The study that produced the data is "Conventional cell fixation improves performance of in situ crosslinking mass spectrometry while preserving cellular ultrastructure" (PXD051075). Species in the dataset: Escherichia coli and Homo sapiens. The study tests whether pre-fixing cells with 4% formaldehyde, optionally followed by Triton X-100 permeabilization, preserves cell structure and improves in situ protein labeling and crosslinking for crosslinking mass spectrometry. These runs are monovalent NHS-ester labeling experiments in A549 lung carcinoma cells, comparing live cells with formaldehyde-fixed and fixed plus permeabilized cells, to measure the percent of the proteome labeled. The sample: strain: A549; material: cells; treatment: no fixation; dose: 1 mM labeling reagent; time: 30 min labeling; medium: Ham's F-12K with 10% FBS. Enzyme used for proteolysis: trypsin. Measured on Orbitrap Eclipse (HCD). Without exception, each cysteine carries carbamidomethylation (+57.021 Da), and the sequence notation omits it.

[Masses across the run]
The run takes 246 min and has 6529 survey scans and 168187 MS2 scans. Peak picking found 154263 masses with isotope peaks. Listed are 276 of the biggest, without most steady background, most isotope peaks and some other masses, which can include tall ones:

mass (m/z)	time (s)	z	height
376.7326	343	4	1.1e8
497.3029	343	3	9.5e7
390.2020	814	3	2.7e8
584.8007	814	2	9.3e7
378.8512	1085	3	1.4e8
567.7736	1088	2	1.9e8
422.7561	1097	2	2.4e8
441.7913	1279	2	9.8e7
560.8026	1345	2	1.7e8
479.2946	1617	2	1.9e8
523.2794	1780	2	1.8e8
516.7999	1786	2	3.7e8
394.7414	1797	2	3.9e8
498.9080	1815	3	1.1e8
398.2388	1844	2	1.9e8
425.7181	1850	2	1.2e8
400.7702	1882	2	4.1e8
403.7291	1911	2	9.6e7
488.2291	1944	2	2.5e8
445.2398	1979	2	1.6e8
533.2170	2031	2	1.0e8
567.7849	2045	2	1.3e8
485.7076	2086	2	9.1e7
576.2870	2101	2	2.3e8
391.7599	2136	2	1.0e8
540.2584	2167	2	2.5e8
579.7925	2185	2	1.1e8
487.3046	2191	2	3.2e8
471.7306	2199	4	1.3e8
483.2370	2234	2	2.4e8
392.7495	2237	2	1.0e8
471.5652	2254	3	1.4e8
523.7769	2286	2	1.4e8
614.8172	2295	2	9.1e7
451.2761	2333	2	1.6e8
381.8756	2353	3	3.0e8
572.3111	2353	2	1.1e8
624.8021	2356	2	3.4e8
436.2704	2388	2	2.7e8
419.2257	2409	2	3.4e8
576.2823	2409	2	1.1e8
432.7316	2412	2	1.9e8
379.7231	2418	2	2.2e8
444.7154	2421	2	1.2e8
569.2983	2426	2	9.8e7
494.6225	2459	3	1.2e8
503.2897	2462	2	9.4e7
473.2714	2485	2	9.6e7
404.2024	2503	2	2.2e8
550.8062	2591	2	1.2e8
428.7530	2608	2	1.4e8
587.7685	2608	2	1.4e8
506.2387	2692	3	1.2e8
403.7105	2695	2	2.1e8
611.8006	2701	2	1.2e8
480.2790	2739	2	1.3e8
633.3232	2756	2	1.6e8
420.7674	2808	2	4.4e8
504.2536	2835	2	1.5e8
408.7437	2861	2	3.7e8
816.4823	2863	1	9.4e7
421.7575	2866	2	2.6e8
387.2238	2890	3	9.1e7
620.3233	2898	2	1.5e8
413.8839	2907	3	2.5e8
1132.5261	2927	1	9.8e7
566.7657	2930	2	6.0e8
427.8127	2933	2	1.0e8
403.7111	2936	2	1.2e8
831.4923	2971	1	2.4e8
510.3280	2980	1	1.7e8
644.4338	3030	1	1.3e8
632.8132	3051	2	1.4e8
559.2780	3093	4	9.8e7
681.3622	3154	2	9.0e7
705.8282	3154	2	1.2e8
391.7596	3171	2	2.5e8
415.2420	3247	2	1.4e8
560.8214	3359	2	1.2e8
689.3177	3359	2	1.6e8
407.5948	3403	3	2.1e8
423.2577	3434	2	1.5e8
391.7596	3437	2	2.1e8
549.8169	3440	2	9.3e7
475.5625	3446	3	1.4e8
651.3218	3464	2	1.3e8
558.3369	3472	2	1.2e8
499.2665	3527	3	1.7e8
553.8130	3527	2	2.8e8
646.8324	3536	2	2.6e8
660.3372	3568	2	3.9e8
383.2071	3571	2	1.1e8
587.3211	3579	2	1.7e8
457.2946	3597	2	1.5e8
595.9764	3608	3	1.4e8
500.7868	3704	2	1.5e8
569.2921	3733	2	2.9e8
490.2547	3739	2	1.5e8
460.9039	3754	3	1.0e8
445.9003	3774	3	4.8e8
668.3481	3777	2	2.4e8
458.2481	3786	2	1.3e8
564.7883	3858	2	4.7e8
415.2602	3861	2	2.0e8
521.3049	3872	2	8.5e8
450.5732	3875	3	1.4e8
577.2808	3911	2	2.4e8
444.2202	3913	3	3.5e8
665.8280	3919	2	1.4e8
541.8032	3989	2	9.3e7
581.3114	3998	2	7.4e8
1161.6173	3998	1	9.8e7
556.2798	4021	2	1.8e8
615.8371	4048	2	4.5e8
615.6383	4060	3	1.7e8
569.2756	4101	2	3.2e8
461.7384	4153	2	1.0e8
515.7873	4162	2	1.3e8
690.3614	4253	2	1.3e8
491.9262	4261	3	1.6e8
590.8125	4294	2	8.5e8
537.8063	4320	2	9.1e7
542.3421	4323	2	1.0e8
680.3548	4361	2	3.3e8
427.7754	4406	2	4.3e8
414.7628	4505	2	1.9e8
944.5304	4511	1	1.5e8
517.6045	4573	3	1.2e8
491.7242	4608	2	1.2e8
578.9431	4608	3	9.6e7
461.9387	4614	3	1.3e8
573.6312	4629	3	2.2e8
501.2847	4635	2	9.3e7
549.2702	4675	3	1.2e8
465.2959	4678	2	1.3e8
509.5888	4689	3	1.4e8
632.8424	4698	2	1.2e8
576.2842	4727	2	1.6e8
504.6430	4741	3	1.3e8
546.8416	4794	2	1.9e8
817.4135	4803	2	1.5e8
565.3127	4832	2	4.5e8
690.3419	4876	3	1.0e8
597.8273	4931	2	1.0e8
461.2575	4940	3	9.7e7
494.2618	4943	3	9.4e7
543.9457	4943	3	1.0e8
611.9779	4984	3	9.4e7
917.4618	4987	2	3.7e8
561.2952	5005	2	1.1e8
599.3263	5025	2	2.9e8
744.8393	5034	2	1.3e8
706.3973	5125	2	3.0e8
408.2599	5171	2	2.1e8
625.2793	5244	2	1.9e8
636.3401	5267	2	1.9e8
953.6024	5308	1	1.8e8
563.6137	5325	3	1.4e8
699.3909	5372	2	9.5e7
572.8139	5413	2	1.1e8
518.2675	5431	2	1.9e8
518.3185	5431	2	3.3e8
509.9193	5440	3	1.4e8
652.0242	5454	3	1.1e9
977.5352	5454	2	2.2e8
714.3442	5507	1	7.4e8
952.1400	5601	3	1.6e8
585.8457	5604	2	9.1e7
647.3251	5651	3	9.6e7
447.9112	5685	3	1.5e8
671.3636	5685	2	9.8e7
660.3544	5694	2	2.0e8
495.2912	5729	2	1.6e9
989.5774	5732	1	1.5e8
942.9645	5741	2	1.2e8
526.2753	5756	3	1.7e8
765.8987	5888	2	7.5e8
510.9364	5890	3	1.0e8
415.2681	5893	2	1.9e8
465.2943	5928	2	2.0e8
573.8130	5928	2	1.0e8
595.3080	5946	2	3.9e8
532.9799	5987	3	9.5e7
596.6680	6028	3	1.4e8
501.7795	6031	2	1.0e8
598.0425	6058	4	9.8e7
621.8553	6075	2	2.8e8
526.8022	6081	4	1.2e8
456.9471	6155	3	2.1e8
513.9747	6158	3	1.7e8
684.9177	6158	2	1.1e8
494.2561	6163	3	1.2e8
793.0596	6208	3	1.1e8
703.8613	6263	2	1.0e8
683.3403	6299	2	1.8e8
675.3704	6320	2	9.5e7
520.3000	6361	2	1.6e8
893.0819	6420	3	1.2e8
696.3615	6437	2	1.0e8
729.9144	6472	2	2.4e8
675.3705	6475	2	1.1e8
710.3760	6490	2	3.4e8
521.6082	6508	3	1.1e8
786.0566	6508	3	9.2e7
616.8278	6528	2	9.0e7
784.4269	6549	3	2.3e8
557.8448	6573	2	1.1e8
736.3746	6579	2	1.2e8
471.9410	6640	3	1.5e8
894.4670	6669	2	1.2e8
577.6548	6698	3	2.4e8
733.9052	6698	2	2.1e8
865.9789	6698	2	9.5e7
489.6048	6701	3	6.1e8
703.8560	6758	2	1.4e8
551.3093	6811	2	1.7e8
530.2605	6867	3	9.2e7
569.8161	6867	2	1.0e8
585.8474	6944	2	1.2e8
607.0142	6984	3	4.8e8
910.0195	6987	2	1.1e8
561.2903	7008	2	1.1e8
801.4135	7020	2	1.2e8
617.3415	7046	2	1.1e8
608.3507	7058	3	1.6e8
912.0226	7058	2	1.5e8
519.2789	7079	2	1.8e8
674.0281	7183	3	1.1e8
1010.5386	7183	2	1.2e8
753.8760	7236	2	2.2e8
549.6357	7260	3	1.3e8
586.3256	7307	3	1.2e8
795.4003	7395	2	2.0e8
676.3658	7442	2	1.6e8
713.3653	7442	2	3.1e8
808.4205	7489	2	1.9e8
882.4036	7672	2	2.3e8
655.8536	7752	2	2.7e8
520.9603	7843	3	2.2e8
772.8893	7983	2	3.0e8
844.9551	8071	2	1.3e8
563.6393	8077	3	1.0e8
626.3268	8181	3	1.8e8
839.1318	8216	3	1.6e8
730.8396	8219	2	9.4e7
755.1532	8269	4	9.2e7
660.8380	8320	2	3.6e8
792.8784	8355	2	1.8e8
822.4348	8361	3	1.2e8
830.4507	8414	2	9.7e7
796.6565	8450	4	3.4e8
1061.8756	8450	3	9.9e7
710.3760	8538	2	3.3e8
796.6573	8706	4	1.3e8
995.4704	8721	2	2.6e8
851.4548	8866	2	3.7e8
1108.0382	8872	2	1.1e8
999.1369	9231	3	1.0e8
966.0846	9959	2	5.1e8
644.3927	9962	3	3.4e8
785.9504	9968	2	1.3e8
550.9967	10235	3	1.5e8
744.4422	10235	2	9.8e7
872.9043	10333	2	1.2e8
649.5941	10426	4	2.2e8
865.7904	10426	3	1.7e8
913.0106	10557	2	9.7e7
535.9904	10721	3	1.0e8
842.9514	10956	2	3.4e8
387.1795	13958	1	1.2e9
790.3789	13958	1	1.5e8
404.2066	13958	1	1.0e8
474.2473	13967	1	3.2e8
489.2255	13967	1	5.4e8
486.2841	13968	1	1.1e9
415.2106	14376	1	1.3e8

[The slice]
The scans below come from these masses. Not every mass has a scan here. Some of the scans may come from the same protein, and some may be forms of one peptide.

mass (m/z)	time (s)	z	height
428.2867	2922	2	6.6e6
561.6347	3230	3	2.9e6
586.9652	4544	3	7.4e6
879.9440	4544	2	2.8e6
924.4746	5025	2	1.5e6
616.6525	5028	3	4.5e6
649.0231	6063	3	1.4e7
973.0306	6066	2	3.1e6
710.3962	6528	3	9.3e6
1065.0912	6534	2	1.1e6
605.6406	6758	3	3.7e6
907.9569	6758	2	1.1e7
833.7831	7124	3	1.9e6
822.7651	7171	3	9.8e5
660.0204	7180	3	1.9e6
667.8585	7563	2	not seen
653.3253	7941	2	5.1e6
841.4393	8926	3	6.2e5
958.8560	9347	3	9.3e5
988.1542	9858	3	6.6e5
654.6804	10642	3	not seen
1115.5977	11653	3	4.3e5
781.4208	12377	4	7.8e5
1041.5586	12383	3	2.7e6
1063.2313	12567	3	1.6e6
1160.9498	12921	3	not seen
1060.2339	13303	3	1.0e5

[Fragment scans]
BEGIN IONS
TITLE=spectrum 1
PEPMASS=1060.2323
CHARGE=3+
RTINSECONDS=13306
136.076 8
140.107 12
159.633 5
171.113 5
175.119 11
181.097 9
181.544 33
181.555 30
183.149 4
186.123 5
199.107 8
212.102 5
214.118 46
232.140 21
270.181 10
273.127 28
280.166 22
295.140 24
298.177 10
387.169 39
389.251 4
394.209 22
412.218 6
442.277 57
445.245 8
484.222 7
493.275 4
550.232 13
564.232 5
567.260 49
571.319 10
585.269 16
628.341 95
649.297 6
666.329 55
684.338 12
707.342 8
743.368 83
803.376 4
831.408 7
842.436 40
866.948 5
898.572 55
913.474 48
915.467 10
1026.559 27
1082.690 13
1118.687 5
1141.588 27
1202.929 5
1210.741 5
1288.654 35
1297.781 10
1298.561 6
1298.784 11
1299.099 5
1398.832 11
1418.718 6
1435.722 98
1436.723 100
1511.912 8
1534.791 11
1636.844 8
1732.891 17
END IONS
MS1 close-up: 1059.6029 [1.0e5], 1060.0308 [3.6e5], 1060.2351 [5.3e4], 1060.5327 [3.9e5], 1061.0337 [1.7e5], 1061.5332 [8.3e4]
Assigned peaks: 175.119 = y1, 389.251 = y3, 898.572 = y8, 1082.690 = y9, 1210.741 = y10, 1297.781 = y11, 1398.832 = y12, 1511.912 = y13, 564.232 = b5, 186.123 = y3-H2O++, 136.076 = Y immonium, 1298.784 = y11 isotope
Call: YAVDDVQYVDEIASVLTSQK(prop)PSVLLTLR
P(correct): 0.40
Alternative assignments: -
Source protein: Xaa-Pro dipeptidase (PEPD, P12955), if the peptide is right

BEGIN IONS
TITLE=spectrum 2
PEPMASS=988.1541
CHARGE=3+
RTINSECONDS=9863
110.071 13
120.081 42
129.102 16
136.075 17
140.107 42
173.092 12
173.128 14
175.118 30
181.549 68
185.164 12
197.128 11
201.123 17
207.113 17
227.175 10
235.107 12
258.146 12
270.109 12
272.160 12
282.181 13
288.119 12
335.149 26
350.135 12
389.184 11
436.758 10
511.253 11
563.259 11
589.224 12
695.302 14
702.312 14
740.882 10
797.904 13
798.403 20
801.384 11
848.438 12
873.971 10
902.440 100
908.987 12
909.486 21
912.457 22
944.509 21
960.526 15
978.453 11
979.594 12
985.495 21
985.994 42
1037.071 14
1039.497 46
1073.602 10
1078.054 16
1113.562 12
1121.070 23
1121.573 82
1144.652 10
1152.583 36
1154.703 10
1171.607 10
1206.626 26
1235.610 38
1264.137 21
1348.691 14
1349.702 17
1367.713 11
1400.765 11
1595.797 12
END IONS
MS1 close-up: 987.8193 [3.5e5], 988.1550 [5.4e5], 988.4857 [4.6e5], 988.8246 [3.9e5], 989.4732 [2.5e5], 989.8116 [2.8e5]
Assigned peaks: 175.118 = y1, 335.149 = y2, 563.259 = y4, 902.440 = y7, 1039.497 = y8, 1152.583 = y9, 740.882 = y12++, 1595.797 = y13, 798.403 = y13++, 912.457 = y15++, 985.994 = y16++, 1078.054 = y17++, 1121.573 = y18++, 1206.626 = y20++, 1264.137 = y21++, 288.119 = b3, 511.253 = y8-H2O++, 1348.691 = y11-H2O, 1349.702 = y11-NH3, 270.109 = b3-H2O, 589.224 = b6-H2O, 702.312 = b7-H2O, 173.092 = a2, 173.128 = internal IS-CO, 201.123 = internal IS, 207.113 = internal SF-CO, 227.175 = internal IL, 235.107 = internal SF, 258.146 = internal GIS, 272.160 = internal SK(prop), 350.135 = internal SFD, 110.071 = H immonium, 120.081 = F immonium
Call: EASFDGISK(prop)FEVN(deam)NTILHPEIVECR as its M+1 isotope
P(correct): 0.35
Alternative assignments: -
Source protein: Xaa-Pro dipeptidase (PEPD, P12955), if the peptide is right

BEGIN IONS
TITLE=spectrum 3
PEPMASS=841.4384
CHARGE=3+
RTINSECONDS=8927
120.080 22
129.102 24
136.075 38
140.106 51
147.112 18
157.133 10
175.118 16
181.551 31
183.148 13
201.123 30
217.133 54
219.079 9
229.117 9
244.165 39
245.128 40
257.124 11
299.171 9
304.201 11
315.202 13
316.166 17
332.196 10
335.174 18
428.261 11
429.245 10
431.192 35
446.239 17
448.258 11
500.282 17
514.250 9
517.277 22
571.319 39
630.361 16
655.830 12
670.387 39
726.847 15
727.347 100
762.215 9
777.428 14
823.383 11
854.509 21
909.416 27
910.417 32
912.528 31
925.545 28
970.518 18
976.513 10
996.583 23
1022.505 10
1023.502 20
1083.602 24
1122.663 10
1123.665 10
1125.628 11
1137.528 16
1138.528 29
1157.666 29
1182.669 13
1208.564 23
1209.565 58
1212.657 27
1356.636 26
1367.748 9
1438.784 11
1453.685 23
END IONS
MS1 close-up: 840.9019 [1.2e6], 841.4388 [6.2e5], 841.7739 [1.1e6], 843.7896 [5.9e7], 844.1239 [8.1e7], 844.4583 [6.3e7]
Assigned peaks: 147.112 = y1, 244.165 = y2, 315.202 = y3, 429.245 = y4, 500.282 = y5, 571.319 = y6, 670.387 = y7, 854.509 = y8, 925.545 = y9, 996.583 = y10, 1125.628 = y11, 1212.657 = y12, 332.196 = b2, 446.239 = b3, 517.277 = b4, 630.361 = b5, 777.428 = b6, 655.830 = b11++, 129.102 = y1-H2O, 157.133 = a1, 304.201 = a2, 257.124 = internal AQG, 299.171 = internal NAL, 120.080 = F immonium, 136.075 = Y immonium
Call: K(prop)FNALFAQGNYSEAAK(prop)VAANAPK
P(correct): 0.90
Alternative assignments: -
Source protein: Clathrin heavy chain 1 (CLTC, Q00610)

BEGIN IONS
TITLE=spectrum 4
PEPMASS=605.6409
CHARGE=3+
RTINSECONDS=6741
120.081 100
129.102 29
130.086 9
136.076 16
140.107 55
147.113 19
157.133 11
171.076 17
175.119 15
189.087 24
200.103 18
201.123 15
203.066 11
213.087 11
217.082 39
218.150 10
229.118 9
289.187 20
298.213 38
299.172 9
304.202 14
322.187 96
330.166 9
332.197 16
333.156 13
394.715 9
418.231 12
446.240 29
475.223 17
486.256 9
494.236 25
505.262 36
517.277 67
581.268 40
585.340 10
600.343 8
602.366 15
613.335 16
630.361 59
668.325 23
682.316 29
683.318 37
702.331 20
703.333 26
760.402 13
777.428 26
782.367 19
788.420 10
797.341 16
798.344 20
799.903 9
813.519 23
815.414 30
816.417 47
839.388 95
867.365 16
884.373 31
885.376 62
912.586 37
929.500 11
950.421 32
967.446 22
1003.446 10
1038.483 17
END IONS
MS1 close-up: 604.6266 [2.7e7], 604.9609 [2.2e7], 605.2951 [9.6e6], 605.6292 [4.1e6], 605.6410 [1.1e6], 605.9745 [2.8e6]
Relative to scan 3, the neutral mass is about 707.39 Da lighter. Shared peaks include that scan's b2, b3, b4, b5, b6 and y1. Moved by the same mass: that scan's y9 to 218.150 (y2 here), y10 to 289.187 (y3 here), y11 to 418.231 (y4 here), y12 to 505.262 (y5 here).
Assigned peaks: 147.113 = y1, 218.150 = y2, 289.187 = y3, 418.231 = y4, 505.262 = y5, 668.325 = y6, 782.367 = y7, 839.388 = y8, 967.446 = y9, 1038.483 = y10, 332.197 = b2, 446.240 = b3, 517.277 = b4, 630.361 = b5, 777.428 = b6, 129.102 = y1-H2O, 130.086 = y1-NH3, 201.123 = y2-NH3, 950.421 = y9-NH3, 475.223 = y9-H2O++, 613.335 = b5-NH3, 760.402 = b6-NH3, 157.133 = a1, 304.202 = a2, 602.366 = a5, 189.087 = internal SE-CO, 200.103 = internal AQ, 217.082 = internal SE, 299.172 = internal NAL, 333.156 = internal FNA, 120.081 = F immonium, 136.076 = Y immonium
Call: K(prop)FNALFAQGNYSEAAK
P(correct): 0.80
Alternative assignments: (prop)-KFNALFAQGNYSEAAK (confidence 0.05)
Source protein: Clathrin heavy chain 1 (CLTC, Q00610)

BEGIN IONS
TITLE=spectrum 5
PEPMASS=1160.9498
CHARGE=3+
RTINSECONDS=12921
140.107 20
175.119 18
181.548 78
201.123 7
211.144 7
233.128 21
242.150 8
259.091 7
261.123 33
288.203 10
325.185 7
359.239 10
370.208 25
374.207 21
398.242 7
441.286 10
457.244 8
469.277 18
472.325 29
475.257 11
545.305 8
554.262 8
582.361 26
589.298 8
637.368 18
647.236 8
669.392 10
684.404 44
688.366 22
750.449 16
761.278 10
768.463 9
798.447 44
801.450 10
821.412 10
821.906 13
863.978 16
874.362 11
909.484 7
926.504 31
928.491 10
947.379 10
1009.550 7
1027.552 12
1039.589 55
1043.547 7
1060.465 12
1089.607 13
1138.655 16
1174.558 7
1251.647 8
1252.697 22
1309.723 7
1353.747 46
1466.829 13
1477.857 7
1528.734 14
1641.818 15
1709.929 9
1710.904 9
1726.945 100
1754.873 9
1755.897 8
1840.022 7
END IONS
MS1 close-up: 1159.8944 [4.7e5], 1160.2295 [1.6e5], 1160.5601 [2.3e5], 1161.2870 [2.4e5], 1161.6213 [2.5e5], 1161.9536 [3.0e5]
Assigned peaks: 175.119 = y1, 288.203 = y2, 359.239 = y3, 472.325 = y4, 684.404 = y6, 798.447 = y7, 926.504 = y8, 1039.589 = y9, 1138.655 = y10, 1252.697 = y11, 1353.747 = y12, 1466.829 = y13, 1726.945 = y15, 863.978 = y15++, 1840.022 = y16, 242.150 = b2, 370.208 = b3, 469.277 = b4, 582.361 = b5, 669.392 = b6, 768.463 = b7, 928.491 = b8, 1027.552 = b9, 1528.734 = b13, 1641.818 = b14, 821.412 = b14++, 909.484 = y8-NH3, 1709.929 = y15-NH3, 1089.607 = y19-H2O++, 750.449 = b7-H2O, 1009.550 = b9-H2O, 201.123 = internal LS, 211.144 = internal IP, 233.128 = internal PY-CO, 259.091 = internal EE, 261.123 = internal PY, 374.207 = internal IPY, 398.242 = internal GQVL, 475.257 = internal PYIT, 589.298 = internal PYITN, 688.366 = internal PYITNV
Call: K(prop)GQVLSVCVEEENIIPYITNVLQNPDLALR
P(correct): 0.70
Alternative assignments: (prop)-KGQVLSVCVEEENIIPYITNVLQNPDLALR (confidence 0.20)
Source protein: Clathrin heavy chain 1 (CLTC, Q00610)

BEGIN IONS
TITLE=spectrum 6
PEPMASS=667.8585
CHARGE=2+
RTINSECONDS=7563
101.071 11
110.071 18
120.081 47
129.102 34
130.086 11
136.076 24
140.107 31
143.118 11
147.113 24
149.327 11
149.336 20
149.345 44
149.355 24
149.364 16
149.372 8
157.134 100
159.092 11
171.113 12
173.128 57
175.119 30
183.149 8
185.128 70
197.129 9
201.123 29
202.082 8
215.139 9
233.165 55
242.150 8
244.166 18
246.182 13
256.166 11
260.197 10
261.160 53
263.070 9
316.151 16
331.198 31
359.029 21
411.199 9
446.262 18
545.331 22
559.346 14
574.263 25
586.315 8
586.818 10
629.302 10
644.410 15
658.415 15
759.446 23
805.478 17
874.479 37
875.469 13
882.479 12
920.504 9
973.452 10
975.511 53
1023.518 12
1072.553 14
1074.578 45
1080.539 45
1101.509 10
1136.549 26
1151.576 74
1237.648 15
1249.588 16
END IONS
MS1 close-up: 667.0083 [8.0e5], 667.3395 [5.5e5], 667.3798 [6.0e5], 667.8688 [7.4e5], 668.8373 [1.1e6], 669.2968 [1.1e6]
Assigned peaks: nothing assigned
Call: no reliable match
Part of the spectrum fits: HSSVYPTQEELEAVQNMVSHTER, charge 4, m/z 668.57; its peaks: 175.119 = y1, 411.199 = b4, 574.263 = b5, 629.302 = y5, 973.452 = y8, 1101.509 = y9

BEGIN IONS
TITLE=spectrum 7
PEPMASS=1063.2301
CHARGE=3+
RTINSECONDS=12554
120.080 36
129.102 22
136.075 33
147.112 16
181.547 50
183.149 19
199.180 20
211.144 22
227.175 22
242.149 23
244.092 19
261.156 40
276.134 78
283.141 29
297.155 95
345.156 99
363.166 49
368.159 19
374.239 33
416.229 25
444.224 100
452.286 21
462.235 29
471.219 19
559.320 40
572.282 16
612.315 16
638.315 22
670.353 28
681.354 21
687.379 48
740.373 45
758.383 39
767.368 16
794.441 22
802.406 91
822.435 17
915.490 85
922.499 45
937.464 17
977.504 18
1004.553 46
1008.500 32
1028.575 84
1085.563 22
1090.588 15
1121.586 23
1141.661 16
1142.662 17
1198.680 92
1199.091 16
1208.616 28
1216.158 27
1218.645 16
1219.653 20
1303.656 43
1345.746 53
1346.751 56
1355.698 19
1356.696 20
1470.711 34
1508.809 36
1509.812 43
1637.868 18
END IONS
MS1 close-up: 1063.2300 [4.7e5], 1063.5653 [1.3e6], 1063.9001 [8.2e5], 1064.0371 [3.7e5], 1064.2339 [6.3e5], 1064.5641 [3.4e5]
Assigned peaks: 147.112 = y1, 261.156 = y2, 374.239 = y3, 559.320 = y5, 687.379 = y6, 802.406 = y7, 915.490 = y8, 1028.575 = y9, 1141.661 = y10, 1198.680 = y11, 1345.746 = y12, 1508.809 = y13, 276.134 = b2, 363.166 = b3, 462.235 = b4, 758.383 = b7, 129.102 = y1-H2O, 670.353 = y6-NH3, 345.156 = b3-H2O, 444.224 = b4-H2O, 612.315 = b6-H2O, 740.373 = b7-H2O, 183.149 = internal PL-CO, 199.180 = internal LL-CO, 211.144 = internal PL, 227.175 = internal LL, 242.149 = internal LQ, 244.092 = internal DQ, 283.141 = internal QPG, 297.155 = internal PAQ, 368.159 = internal YFG, 452.286 = internal PLLQ, 471.219 = internal PGQTS, 120.080 = F immonium, 136.075 = Y immonium, 1142.662 = y10 isotope, 1346.751 = y12 isotope, 1509.812 = y13 isotope
Call: FQSVPAQPGQTSPLLQYFGILLDQGQLNK
P(correct): 0.99
Alternative assignments: -
Source protein: Clathrin heavy chain 1 (CLTC, Q00610)

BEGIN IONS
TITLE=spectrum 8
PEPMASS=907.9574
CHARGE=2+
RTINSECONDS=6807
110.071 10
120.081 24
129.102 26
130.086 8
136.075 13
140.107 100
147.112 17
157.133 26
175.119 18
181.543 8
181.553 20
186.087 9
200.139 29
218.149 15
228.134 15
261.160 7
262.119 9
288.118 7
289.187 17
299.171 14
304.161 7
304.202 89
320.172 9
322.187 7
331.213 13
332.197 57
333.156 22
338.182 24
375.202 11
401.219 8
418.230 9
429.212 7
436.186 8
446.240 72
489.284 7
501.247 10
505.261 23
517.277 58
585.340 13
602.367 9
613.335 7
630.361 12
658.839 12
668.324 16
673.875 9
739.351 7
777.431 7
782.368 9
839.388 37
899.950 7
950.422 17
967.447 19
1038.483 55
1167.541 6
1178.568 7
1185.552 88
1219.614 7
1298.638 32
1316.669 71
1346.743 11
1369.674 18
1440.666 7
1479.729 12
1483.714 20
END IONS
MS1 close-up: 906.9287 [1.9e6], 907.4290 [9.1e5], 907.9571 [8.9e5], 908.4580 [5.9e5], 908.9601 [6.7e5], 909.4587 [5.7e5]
Against scan 3, the neutral mass is about 707.39 Da lighter. Recurring here: scan 3's b2, b3, b4, b5, b6 and y1. Shifted by that mass: scan 3's y9 to 218.149 (y2 here), y10 to 289.187 (y3 here), y11 to 418.230 (y4 here), y12 to 505.261 (y5 here).
Assigned peaks: 147.112 = y1, 218.149 = y2, 289.187 = y3, 418.230 = y4, 505.261 = y5, 668.324 = y6, 782.368 = y7, 839.388 = y8, 967.447 = y9, 1038.483 = y10, 1185.552 = y11, 1298.638 = y12, 1369.674 = y13, 1483.714 = y14, 332.197 = b2, 446.240 = b3, 517.277 = b4, 630.361 = b5, 777.431 = b6, 129.102 = y1-H2O, 130.086 = y1-NH3, 200.139 = y2-H2O, 950.422 = y9-NH3, 1167.541 = y11-H2O, 429.212 = b3-NH3, 613.335 = b5-NH3, 157.133 = a1, 304.202 = a2, 489.284 = a4, 602.367 = a5, 186.087 = internal NA, 261.160 = internal LF, 262.119 = internal FN, 288.118 = internal SEA, 299.171 = internal NAL, 333.156 = internal FNA, 120.081 = F immonium, 136.075 = Y immonium
Call: K(prop)FNALFAQGNYSEAAK
P(correct): 0.90
Alternative assignments: -
Source protein: Clathrin heavy chain 1 (CLTC, Q00610)

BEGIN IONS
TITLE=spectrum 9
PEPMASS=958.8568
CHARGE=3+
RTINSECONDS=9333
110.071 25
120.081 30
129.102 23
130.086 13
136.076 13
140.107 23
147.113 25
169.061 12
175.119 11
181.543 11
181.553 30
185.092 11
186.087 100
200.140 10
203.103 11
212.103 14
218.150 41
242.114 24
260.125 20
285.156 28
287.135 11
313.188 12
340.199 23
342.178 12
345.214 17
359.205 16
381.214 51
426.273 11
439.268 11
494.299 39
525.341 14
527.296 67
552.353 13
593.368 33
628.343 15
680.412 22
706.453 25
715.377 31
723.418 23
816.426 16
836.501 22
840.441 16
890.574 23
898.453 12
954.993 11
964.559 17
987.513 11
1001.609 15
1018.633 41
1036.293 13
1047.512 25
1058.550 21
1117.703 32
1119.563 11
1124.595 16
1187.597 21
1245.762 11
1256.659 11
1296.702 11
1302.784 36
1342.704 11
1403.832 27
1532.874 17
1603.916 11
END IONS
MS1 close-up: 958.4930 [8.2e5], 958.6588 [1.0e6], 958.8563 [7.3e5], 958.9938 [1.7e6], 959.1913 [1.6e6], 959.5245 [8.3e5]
Assigned peaks: 147.113 = y1, 218.150 = y2, 381.214 = y3, 494.299 = y4, 593.368 = y5, 706.453 = y6, 890.574 = y7, 1018.633 = y8, 1117.703 = y9, 1245.762 = y10, 1302.784 = y11, 1403.832 = y12, 1532.874 = y13, 1603.916 = y14, 186.087 = b2, 285.156 = b3, 723.418 = b7, 836.501 = b8, 964.559 = b9, 1124.595 = b10, 1342.704 = b12, 129.102 = y1-H2O, 130.086 = y1-NH3, 200.140 = y2-H2O, 345.214 = y6-NH3++, 1001.609 = y8-NH3, 169.061 = b2-NH3, 212.103 = internal PN, 287.135 = internal TGQ, 313.188 = internal QK(prop), 340.199 = internal PNK, 426.273 = internal QK(prop)I, 439.268 = internal VPNK, 525.341 = internal VQK(prop)I, 552.353 = internal PNKVI, 680.412 = internal PNKVIQ, 120.081 = F immonium, 136.076 = Y immonium
Call: ANVPNKVIQCFAETGQVQK(prop)IVLYAK
P(correct): 0.90
Alternative assignments: -
Source protein: Clathrin heavy chain 1 (CLTC, Q00610)

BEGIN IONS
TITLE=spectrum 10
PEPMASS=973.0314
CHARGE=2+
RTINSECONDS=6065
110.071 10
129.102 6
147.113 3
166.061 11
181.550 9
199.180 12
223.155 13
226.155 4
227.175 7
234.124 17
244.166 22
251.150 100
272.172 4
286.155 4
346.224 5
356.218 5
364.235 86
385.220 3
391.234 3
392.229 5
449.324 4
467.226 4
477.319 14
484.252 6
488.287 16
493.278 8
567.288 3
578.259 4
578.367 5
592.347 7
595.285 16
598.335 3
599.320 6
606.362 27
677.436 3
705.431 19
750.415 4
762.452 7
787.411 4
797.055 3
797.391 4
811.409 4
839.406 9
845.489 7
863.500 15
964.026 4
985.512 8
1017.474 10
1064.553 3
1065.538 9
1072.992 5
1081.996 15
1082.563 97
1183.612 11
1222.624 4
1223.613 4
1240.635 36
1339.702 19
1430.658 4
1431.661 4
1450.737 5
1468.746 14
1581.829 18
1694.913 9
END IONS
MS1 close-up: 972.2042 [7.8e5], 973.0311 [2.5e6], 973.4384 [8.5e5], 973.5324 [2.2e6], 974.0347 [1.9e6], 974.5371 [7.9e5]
Assigned peaks: 147.113 = y1, 244.166 = y2, 391.234 = y3, 488.287 = y4, 787.411 = y7, 985.512 = y9, 1082.563 = y10, 1183.612 = y11, 1240.635 = y12, 1339.702 = y13, 1468.746 = y14, 1581.829 = y15, 1694.913 = y16, 251.150 = b2, 364.235 = b3, 477.319 = b4, 606.362 = b5, 705.431 = b6, 762.452 = b7, 863.500 = b8, 129.102 = y1-H2O, 226.155 = y2-H2O, 599.320 = y5-NH3, 484.252 = y9-H2O++, 1064.553 = y10-H2O, 1065.538 = y10-NH3, 1222.624 = y12-H2O, 1223.613 = y12-NH3, 1450.737 = y14-H2O, 346.224 = b3-H2O, 845.489 = b8-H2O, 223.155 = a2, 449.324 = a4, 578.367 = a5, 677.436 = a6, 964.026 = parent-H2O++, 199.180 = internal II-CO, 227.175 = internal II, 356.218 = internal IIE, 467.226 = internal PPTGN, 493.278 = internal HIIE, 595.285 = internal PPTGNQ, 110.071 = H immonium
Call: LHIIEVGTPPTGNQPFPK
P(correct): 0.99
Alternative assignments: -
Source protein: Clathrin heavy chain 1 (CLTC, Q00610)

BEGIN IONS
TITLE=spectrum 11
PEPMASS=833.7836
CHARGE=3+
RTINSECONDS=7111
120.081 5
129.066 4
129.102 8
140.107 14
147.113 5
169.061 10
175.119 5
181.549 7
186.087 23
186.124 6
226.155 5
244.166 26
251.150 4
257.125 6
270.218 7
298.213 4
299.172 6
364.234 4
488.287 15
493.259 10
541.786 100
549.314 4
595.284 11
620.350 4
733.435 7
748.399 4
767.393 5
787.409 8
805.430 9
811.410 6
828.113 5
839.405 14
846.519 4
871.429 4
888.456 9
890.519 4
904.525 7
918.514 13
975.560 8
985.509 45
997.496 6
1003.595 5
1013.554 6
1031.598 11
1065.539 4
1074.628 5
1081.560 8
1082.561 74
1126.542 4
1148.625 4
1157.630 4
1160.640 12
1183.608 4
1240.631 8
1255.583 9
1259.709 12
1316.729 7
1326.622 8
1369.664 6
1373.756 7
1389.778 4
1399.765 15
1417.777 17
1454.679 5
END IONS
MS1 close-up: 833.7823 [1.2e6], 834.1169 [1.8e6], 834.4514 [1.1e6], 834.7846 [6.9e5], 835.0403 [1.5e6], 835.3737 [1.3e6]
Compared with scan 10, the neutral mass is about 554.28 Da heavier. Recurring here: that scan's y1, y2, y4, y7, y9, y10, y11 and y12. Shifted by that mass: that scan's b2 to 805.430 (b8 here), b3 to 918.514 (b9 here), b4 to 1031.598 (b10 here), b5 to 1160.640 (b11 here), b6 to 1259.709 (b12 here).
Assigned peaks: 147.113 = y1, 244.166 = y2, 488.287 = y4, 787.409 = y7, 888.456 = y8, 985.509 = y9, 493.259 = y9++, 1082.561 = y10, 541.786 = y10++, 1183.608 = y11, 1240.631 = y12, 1157.630 = y22++, 186.087 = b2, 257.125 = b3, 805.430 = b8, 918.514 = b9, 1031.598 = b10, 1160.640 = b11, 1259.709 = b12, 1316.729 = b13, 1417.777 = b14, 129.102 = y1-H2O, 226.155 = y2-H2O, 871.429 = y8-NH3, 1065.539 = y10-NH3, 1148.625 = y22-H2O++, 169.061 = b2-NH3, 1399.765 = b14-H2O, 890.519 = a9, 1389.778 = a14, 828.113 = parent-NH3+++, 129.066 = internal AG, 251.150 = internal LH, 270.218 = internal K(prop)L-CO, 298.213 = internal K(prop)L, 299.172 = internal GGK(prop), 364.234 = internal LHI, 595.284 = internal PPTGNQ, 120.081 = F immonium
Call: GQAGGK(prop)LHIIEVGTPPTGNQPFPK
P(correct): 0.90
Alternative assignments: -
Source protein: Clathrin heavy chain 1 (CLTC, Q00610)

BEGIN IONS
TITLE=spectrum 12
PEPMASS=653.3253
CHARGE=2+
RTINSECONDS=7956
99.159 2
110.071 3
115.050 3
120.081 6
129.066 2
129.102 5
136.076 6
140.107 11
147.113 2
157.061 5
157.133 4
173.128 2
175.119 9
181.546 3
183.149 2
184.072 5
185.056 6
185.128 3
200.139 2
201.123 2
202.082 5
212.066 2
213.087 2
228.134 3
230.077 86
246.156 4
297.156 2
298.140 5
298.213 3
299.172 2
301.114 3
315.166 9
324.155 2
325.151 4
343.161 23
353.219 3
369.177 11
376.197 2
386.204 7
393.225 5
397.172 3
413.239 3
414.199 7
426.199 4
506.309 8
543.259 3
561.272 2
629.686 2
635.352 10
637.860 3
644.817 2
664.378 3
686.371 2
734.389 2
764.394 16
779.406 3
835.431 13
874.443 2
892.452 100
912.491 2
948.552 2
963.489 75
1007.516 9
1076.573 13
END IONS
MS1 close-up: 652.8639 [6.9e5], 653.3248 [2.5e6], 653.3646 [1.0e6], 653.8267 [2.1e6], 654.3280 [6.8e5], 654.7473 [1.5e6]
Assigned peaks: 175.119 = y1, 246.156 = y2, 393.225 = y3, 506.309 = y4, 635.352 = y5, 764.394 = y6, 835.431 = y7, 892.452 = y8, 963.489 = y9, 1076.573 = y10, 230.077 = b2, 343.161 = b3, 414.199 = b4, 376.197 = y3-NH3, 874.443 = y8-H2O, 212.066 = b2-H2O, 325.151 = b3-H2O, 397.172 = b4-NH3, 202.082 = a2, 315.166 = a3, 386.204 = a4, 644.817 = parent-NH3++, 129.066 = internal AG, 157.133 = internal LA-CO, 185.128 = internal LA, 120.081 = F immonium
Call: NN(deam)LAGAEELFAR
P(correct): 0.85
Alternative assignments: N(deam)NLAGAEELFAR (confidence 0.15)
Source protein: Clathrin heavy chain 1 (CLTC, Q00610)

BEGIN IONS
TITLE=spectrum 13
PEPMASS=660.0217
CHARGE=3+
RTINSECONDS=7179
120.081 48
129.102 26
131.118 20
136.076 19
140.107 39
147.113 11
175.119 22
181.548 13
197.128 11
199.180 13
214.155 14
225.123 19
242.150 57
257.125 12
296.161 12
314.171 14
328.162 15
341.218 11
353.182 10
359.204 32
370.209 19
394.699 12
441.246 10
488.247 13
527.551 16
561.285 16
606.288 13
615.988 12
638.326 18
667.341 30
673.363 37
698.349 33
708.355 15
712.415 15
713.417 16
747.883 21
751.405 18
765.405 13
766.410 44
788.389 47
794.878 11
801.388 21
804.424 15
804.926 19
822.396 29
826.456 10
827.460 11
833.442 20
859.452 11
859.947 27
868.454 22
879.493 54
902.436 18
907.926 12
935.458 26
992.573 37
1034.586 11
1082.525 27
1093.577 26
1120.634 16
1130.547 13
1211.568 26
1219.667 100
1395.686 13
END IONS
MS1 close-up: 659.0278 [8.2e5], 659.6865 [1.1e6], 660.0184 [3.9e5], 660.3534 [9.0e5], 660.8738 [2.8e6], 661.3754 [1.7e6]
Assigned peaks: 175.119 = y1, 822.396 = y7, 747.883 = y13++, 804.424 = y14++, 257.125 = b2, 370.209 = b3, 353.182 = b3-NH3, 804.926 = y14++ isotope
Call: QQLLLNKLM(ox)GKDESTSR as its M+1 isotope
P(correct): 0.45
Alternative assignments: -
Source protein: Rho guanine nucleotide exchange factor 18 (ARHGEF18, Q6ZSZ5), if the peptide is right

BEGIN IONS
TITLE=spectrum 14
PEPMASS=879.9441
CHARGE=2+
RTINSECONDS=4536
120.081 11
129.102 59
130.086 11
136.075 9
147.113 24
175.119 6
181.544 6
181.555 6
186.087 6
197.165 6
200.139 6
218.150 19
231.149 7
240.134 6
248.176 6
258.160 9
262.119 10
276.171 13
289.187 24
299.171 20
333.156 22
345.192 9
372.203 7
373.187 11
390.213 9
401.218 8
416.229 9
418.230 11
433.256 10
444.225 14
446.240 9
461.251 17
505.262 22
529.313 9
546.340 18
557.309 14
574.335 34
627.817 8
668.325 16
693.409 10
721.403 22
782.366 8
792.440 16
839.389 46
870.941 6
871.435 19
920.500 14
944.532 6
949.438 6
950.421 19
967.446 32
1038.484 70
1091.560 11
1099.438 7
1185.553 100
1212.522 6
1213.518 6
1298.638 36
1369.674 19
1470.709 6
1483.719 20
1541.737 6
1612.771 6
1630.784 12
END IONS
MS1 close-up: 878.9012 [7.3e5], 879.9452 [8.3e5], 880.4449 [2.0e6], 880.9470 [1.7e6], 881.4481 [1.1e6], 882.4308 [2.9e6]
Compared with scan 8, the neutral mass is about 56.03 Da lighter. Shared peaks include scan 8's y7, y8, y9, y10, y11, y12, y13 and y14. Shifted by that mass: scan 8's b2 to 276.171, b3 to 390.213, b4 to 461.251, b5 to 574.335, b6 to 721.403.
Assigned peaks: 147.113 = y1, 218.150 = y2, 289.187 = y3, 418.230 = y4, 505.262 = y5, 668.325 = y6, 782.366 = y7, 839.389 = y8, 967.446 = y9, 1038.484 = y10, 1185.553 = y11, 1298.638 = y12, 1369.674 = y13, 1483.719 = y14, 1630.784 = y15, 276.171 = b2, 390.213 = b3, 461.251 = b4, 574.335 = b5, 721.403 = b6, 792.440 = b7, 920.500 = b8, 1091.560 = b10, 627.817 = b11++, 1470.709 = b13, 1541.737 = b14, 1612.771 = b15, 129.102 = y1-H2O, 130.086 = y1-NH3, 200.139 = y2-H2O, 949.438 = y9-H2O, 950.421 = y9-NH3, 258.160 = b2-H2O, 372.203 = b3-H2O, 373.187 = b3-NH3, 444.225 = b4-NH3, 557.309 = b5-NH3, 248.176 = a2, 433.256 = a4, 546.340 = a5, 693.409 = a6, 870.941 = parent-H2O++, 871.435 = parent-NH3++, 186.087 = internal NA, 262.119 = internal FN, 299.171 = internal NAL, 333.156 = internal FNA, 446.240 = internal FNAL, 120.081 = F immonium, 136.075 = Y immonium
Call: KFNALFAQGNYSEAAK
P(correct): 0.99
Alternative assignments: -
Source protein: Clathrin heavy chain 1 (CLTC, Q00610)

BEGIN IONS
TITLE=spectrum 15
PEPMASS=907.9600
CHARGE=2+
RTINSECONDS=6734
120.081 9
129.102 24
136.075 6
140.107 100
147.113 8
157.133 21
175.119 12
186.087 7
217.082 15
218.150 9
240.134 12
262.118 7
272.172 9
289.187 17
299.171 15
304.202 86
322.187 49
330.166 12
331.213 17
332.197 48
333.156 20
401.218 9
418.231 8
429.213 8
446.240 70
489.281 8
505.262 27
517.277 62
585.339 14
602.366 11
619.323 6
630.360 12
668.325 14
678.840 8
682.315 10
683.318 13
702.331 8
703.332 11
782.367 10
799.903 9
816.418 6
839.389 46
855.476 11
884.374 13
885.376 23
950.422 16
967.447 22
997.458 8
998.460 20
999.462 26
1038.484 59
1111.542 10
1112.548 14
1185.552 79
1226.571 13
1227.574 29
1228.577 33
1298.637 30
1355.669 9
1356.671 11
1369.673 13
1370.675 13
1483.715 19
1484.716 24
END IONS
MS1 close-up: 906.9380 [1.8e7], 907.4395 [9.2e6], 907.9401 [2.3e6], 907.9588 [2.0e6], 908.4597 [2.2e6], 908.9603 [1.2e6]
Same precursor as scan 8. The peaks in common include that scan's y7, y8, y9, y10, y11, y12, y13 and y14.
Assigned peaks: 147.113 = y1, 218.150 = y2, 289.187 = y3, 418.231 = y4, 505.262 = y5, 668.325 = y6, 782.367 = y7, 839.389 = y8, 967.447 = y9, 1038.484 = y10, 1185.552 = y11, 1298.637 = y12, 1369.673 = y13, 1483.715 = y14, 332.197 = b2, 446.240 = b3, 517.277 = b4, 630.360 = b5, 129.102 = y1-H2O, 950.422 = y9-NH3, 429.213 = b3-NH3, 157.133 = a1, 304.202 = a2, 489.281 = a4, 602.366 = a5, 186.087 = internal NA, 217.082 = internal SE, 262.118 = internal FN, 299.171 = internal NAL, 333.156 = internal FNA, 120.081 = F immonium, 136.075 = Y immonium, 1370.675 = y13 isotope, 1484.716 = y14 isotope
Call: K(prop)FNALFAQGNYSEAAK
P(correct): 0.90
Alternative assignments: -
Source protein: Clathrin heavy chain 1 (CLTC, Q00610)

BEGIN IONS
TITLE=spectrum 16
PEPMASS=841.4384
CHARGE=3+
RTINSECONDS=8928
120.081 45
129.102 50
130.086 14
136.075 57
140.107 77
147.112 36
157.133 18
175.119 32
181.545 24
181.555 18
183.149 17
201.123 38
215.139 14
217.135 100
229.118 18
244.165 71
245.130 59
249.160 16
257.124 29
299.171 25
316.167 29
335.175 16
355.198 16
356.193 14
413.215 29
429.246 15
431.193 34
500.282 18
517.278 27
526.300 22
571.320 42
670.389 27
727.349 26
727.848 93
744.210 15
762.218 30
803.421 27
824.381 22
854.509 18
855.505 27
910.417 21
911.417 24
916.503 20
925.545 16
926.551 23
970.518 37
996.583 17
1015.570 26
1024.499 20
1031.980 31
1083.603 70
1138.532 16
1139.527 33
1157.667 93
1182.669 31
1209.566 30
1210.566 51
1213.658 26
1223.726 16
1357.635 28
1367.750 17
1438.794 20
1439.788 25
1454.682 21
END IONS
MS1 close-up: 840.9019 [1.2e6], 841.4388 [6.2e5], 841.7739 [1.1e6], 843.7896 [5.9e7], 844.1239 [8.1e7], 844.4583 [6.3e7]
Assigned peaks: 147.112 = y1, 244.165 = y2, 429.246 = y4, 500.282 = y5, 571.320 = y6, 670.389 = y7, 854.509 = y8, 925.545 = y9, 996.583 = y10, 517.278 = b4, 129.102 = y1-H2O, 130.086 = y1-NH3, 157.133 = a1, 257.124 = internal AQG, 299.171 = internal NAL, 356.193 = internal VAAN, 120.081 = F immonium, 136.075 = Y immonium
Call: K(prop)FNALFAQGNYSEAAK(prop)VAANAPK
P(correct): 0.40
Alternative assignments: -
Source protein: Clathrin heavy chain 1 (CLTC, Q00610), if the peptide is right

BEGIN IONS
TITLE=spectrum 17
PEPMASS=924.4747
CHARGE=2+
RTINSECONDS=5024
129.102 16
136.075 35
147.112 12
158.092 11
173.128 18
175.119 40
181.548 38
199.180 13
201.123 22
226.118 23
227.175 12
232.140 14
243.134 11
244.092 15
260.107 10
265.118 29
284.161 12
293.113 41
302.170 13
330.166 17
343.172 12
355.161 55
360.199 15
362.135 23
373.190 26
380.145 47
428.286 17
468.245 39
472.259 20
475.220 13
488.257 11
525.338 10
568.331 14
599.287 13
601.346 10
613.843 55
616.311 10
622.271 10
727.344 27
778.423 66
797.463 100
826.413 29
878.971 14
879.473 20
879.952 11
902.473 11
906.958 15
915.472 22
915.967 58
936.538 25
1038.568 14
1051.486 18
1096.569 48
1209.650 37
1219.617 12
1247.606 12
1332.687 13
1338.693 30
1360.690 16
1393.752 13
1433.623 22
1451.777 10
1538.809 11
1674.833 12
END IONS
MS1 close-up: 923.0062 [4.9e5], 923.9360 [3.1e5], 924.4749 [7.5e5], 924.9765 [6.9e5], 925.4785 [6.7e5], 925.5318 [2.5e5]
Assigned peaks: 175.119 = y1, 232.140 = y2, 360.199 = y3, 488.257 = y4, 601.346 = y5, 797.463 = y7, 613.843 = y10++, 778.423 = y13++, 293.113 = b2, 380.145 = b3, 622.271 = b5, 1051.486 = b8, 1247.606 = b10, 1360.690 = b11, 158.092 = y1-NH3, 343.172 = y3-NH3, 936.538 = y8-NH3, 1096.569 = y9-NH3, 1209.650 = y10-NH3, 1338.693 = y11-NH3, 1451.777 = y12-NH3, 1538.809 = y13-NH3, 362.135 = b3-H2O, 475.220 = b4-H2O, 265.118 = a2, 1219.617 = a10, 915.472 = parent-H2O++, 915.967 = parent-NH3++, 173.128 = internal SL-CO, 201.123 = internal SL, 243.134 = internal LE, 330.166 = internal ESL, 136.075 = Y immonium
Call: YESLELCRPVLQQGR
P(correct): 0.99
Alternative assignments: -
Source protein: Clathrin heavy chain 1 (CLTC, Q00610)

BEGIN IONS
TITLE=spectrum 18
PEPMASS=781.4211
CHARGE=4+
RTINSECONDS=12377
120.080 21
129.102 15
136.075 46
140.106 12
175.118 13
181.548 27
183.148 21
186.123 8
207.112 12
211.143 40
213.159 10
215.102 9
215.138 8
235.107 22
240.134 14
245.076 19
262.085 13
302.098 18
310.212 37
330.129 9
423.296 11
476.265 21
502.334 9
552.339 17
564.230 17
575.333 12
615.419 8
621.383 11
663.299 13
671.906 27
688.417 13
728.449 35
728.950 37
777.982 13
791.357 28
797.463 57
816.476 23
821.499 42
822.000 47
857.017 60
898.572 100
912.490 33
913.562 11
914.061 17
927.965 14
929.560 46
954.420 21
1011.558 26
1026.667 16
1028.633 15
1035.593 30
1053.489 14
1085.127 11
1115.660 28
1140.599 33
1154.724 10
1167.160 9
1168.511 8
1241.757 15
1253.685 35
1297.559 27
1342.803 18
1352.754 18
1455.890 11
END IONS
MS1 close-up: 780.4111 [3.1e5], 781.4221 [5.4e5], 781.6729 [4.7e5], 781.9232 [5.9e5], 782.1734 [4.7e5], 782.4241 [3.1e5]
Assigned peaks: 175.118 = y1, 502.334 = y4, 615.419 = y5, 898.572 = y8, 1026.667 = y9, 1154.724 = y10, 1241.757 = y11, 621.383 = y11++, 1342.803 = y12, 671.906 = y12++, 1455.890 = y13, 728.449 = y13++, 777.982 = y14++, 821.499 = y15++, 857.017 = y16++, 913.562 = y17++, 1035.593 = y19++, 1085.127 = y20++, 235.107 = b2, 564.230 = b5, 663.299 = b6, 791.357 = b7, 954.420 = b8, 1053.489 = b9, 1168.511 = b10, 1297.559 = b11, 186.123 = y3-H2O++, 207.112 = a2, 213.159 = internal VL, 215.102 = internal VD, 215.138 = internal LT, 245.076 = internal DE, 330.129 = internal VDD, 136.075 = Y immonium, 728.950 = y13++ isotope, 822.000 = y15++ isotope, 914.061 = y17++ isotope
Call: YAVDDVQYVDEIASVLTSQKPSVLLTLR
P(correct): 0.99
Alternative assignments: -
Source protein: Xaa-Pro dipeptidase (PEPD, P12955)

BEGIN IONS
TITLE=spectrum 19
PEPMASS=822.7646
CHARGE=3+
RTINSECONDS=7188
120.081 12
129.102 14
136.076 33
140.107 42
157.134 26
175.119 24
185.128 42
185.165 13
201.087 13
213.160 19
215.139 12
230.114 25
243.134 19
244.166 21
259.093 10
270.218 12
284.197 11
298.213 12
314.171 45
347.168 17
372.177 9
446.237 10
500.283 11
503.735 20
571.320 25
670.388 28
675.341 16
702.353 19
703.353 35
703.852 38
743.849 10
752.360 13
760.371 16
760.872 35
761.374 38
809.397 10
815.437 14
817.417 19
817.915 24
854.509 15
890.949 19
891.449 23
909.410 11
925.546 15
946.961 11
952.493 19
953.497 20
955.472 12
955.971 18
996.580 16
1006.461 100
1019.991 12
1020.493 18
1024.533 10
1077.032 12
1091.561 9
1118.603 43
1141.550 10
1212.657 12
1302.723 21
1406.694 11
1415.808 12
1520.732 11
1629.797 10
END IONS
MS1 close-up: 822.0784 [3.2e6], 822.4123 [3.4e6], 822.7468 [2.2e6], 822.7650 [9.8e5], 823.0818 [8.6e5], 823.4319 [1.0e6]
Assigned peaks: 244.166 = y2, 500.283 = y5, 571.320 = y6, 670.388 = y7, 854.509 = y8, 925.546 = y9, 996.580 = y10, 1212.657 = y12, 1091.561 = b10, 129.102 = y1-H2O, 120.081 = F immonium, 136.076 = Y immonium
Call: KFNALFAQGNYSEAAK(prop)VAANAPK
P(correct): 0.40
Alternative assignments: -
Source protein: Clathrin heavy chain 1 (CLTC, Q00610), if the peptide is right

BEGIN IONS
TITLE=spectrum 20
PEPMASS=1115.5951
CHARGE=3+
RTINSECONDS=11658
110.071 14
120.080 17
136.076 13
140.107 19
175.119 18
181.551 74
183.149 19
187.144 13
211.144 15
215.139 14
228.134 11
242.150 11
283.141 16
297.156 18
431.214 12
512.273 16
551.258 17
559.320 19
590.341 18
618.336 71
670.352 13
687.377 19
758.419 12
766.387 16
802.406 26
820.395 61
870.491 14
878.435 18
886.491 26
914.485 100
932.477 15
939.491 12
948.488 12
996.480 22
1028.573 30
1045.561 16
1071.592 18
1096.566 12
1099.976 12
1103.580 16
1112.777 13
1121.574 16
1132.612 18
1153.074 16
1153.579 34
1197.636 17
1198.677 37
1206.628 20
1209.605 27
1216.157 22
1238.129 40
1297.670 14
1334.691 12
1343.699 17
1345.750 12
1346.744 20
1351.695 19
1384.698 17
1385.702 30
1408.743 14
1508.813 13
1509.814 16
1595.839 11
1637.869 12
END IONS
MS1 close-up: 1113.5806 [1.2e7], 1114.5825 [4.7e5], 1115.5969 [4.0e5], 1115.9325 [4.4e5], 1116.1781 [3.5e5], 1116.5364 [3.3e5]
Relative to scan 7, the neutral mass is about 157.09 Da heavier. The peaks in common include scan 7's y5, y6, y7, y9, y11, y12 and y13.
Assigned peaks: 559.320 = y5, 687.377 = y6, 802.406 = y7, 1028.573 = y9, 1198.677 = y11, 1345.750 = y12, 1508.813 = y13, 1637.869 = y14, 1216.157 = y22++, 618.336 = b5, 914.485 = b8, 1297.670 = b12, 1384.698 = b13, 670.352 = y6-NH3, 590.341 = a5, 886.491 = a8, 283.141 = internal QPG, 297.156 = internal PAQ, 120.080 = F immonium, 136.076 = Y immonium, 1509.814 = y13 isotope
Call: RFQSVPAQPGQTSPLLQ(deam)YFGILLDQGQLNK
P(correct): 0.65
Alternative assignments: RFQSVPAQPGQTSPLLQYFGILLDQGQLNK as its M+1 isotope (confidence 0.20)
Source protein: Clathrin heavy chain 1 (CLTC, Q00610), if the peptide is right

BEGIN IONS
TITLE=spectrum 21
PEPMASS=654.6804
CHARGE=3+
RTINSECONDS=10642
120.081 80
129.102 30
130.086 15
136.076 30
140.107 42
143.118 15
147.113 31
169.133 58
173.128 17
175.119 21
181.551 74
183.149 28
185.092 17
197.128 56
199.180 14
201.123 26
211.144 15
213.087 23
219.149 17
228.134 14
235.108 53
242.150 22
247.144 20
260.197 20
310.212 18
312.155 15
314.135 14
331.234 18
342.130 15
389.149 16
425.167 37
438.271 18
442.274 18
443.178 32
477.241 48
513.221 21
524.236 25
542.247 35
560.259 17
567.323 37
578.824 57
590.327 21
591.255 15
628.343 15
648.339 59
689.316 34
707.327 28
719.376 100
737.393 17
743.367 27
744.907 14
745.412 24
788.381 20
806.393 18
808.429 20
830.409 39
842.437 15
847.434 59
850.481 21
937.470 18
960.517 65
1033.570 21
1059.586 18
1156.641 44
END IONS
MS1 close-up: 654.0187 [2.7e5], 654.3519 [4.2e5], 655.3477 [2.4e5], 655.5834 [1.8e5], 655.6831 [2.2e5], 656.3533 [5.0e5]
Assigned peaks: 147.113 = y1, 260.197 = y2, 331.234 = y3, 648.339 = y6, 719.376 = y7, 847.434 = y8, 960.517 = y9, 1059.586 = y10, 1156.641 = y11, 578.824 = y11++, 560.259 = b5, 707.327 = b6, 806.393 = b7, 129.102 = y1-H2O, 130.086 = y1-NH3, 830.409 = y8-NH3, 213.087 = b2-H2O, 342.130 = b3-H2O, 443.178 = b4-H2O, 542.247 = b5-H2O, 689.316 = b6-H2O, 788.381 = b7-H2O, 169.133 = internal VP-CO, 173.128 = internal TV-CO, 197.128 = internal VP, 201.123 = internal TV, 219.149 = internal VF-CO, 242.150 = internal IQ, 247.144 = internal VF, 310.212 = internal PVI, 389.149 = internal AGME, 438.271 = internal PVIQ, 120.081 = F immonium
Call: ETETVFVPVIQAGMEALK
P(correct): 0.99
Alternative assignments: -
Source protein: Protein transport protein Sec24C (SEC24C, P53992)

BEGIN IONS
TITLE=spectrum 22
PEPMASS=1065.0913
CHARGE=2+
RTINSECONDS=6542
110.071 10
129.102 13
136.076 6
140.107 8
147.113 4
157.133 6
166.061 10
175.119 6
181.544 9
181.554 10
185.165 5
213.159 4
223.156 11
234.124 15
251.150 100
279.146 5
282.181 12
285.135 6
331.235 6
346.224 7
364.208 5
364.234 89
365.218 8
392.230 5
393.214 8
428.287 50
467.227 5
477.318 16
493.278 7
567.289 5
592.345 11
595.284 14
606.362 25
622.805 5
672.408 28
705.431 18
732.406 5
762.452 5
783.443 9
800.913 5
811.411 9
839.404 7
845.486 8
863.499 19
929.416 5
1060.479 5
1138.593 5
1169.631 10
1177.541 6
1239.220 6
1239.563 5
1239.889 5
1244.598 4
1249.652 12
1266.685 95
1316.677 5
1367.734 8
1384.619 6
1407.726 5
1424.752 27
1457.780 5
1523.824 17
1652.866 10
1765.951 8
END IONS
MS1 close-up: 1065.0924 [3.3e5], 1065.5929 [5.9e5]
Relative to scan 10, the neutral mass is about 184.12 Da heavier. Recurring here: scan 10's b2, b3, b4, b5, b6, b7, b8 and y1. Shifted by that mass: scan 10's y2 to 428.287 (y3 here), y4 to 672.408 (y5 here), y9 to 1169.631 (y10 here), y10 to 1266.685 (y11 here), y11 to 1367.734 (y12 here).
Assigned peaks: 147.113 = y1, 331.235 = y2, 428.287 = y3, 672.408 = y5, 1169.631 = y10, 1266.685 = y11, 1367.734 = y12, 1424.752 = y13, 1523.824 = y14, 1652.866 = y15, 1765.951 = y16, 251.150 = b2, 364.234 = b3, 477.318 = b4, 606.362 = b5, 705.431 = b6, 762.452 = b7, 863.499 = b8, 1457.780 = b14, 129.102 = y1-H2O, 783.443 = y6-NH3, 1249.652 = y11-NH3, 1407.726 = y13-NH3, 346.224 = b3-H2O, 845.486 = b8-H2O, 223.156 = a2, 282.181 = internal PK(prop), 467.227 = internal PPTGN, 493.278 = internal HIIE, 595.284 = internal PPTGNQ, 110.071 = H immonium
Call: LHIIEVGTPPTGNQPFPK(prop)K
P(correct): 0.90
Alternative assignments: -
Source protein: Clathrin heavy chain 1 (CLTC, Q00610)

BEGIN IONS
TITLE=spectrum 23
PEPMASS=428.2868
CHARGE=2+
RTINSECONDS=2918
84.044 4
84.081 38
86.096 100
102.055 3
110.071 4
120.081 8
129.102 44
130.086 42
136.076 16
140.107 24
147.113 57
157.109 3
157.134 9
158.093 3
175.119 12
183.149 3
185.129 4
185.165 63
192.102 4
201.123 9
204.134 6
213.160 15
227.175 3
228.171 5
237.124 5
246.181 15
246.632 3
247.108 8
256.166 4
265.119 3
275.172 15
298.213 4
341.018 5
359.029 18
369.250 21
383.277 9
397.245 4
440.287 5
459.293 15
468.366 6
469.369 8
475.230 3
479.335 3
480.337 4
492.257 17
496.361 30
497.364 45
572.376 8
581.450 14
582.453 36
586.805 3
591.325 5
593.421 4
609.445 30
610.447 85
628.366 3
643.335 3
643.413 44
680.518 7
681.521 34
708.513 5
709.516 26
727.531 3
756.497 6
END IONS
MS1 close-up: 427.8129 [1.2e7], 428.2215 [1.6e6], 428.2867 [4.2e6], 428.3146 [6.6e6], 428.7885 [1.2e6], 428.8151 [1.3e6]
Assigned peaks: 147.113 = y1, 204.134 = y2, 275.172 = y3, 459.293 = y4, 572.376 = y5, 643.413 = y6, 756.497 = y7, 213.160 = b2, 129.102 = y1-H2O, 130.086 = y1-NH3, 185.165 = a2, 298.213 = internal IAL, 369.250 = internal ALK(prop), 440.287 = internal ALK(prop)A, 84.081 = K-NH3 immonium, 86.096 = L/I immonium
Call: VIALK(prop)AGK
P(correct): 0.90
Alternative assignments: -
Source protein: Clathrin heavy chain 1 (CLTC, Q00610) (or a close relative)

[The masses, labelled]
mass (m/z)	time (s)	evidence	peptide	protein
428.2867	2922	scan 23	VIALK(prop)AGK	CLTC (or a close relative)
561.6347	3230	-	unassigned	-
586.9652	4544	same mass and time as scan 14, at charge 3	KFNALFAQGNYSEAAK	CLTC
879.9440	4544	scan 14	KFNALFAQGNYSEAAK	CLTC
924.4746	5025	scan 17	YESLELCRPVLQQGR	CLTC
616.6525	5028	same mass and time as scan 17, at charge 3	YESLELCRPVLQQGR	CLTC
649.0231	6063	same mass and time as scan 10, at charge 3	LHIIEVGTPPTGNQPFPK	CLTC
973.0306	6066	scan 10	LHIIEVGTPPTGNQPFPK	CLTC
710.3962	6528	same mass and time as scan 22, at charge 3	LHIIEVGTPPTGNQPFPK(prop)K	CLTC
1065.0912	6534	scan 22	LHIIEVGTPPTGNQPFPK(prop)K	CLTC
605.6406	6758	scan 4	K(prop)FNALFAQGNYSEAAK (site uncertain)	CLTC
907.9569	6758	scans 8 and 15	K(prop)FNALFAQGNYSEAAK	CLTC
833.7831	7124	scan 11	GQAGGK(prop)LHIIEVGTPPTGNQPFPK	CLTC
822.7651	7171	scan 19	KFNALFAQGNYSEAAK(prop)VAANAPK (only a guess)	CLTC, if the peptide is right
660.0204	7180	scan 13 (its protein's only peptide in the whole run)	QQLLLNKLM(ox)GKDESTSR as its M+1 isotope (only a guess)	ARHGEF18, if the peptide is right (rests on one peptide)
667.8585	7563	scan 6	unassigned	-
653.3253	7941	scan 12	NN(deam)LAGAEELFAR (site uncertain)	CLTC
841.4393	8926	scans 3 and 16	K(prop)FNALFAQGNYSEAAK(prop)VAANAPK	CLTC
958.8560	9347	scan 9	ANVPNKVIQCFAETGQVQK(prop)IVLYAK	CLTC
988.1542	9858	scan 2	EASFDGISK(prop)FEVN(deam)NTILHPEIVECR as its M+1 isotope (only a guess)	PEPD, if the peptide is right
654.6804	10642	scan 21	ETETVFVPVIQAGMEALK	SEC24C
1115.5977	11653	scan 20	RFQSVPAQPGQTSPLLQ(deam)YFGILLDQGQLNK (uncertain)	CLTC, if the peptide is right
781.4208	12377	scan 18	YAVDDVQYVDEIASVLTSQKPSVLLTLR	PEPD
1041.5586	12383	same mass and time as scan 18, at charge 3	YAVDDVQYVDEIASVLTSQKPSVLLTLR	PEPD
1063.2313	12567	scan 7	FQSVPAQPGQTSPLLQYFGILLDQGQLNK	CLTC
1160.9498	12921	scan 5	K(prop)GQVLSVCVEEENIIPYITNVLQNPDLALR (site uncertain)	CLTC
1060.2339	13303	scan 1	YAVDDVQYVDEIASVLTSQK(prop)PSVLLTLR (only a guess)	PEPD, if the peptide is right

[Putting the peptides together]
- Scans 3, 4, 5, 7, 8, 9, 10, 11, 12, 14, 15, 17, 22 and 23: 11 peptides of Clathrin heavy chain 1 (CLTC, Q00610). These scans cover residues 79-86, 222-246, 321-350, 355-389, 401-444 and 482-506 of its 1675 residues. 1 of the peptides could also come from a close relative. Scans 16, 19 and 20 may belong here too.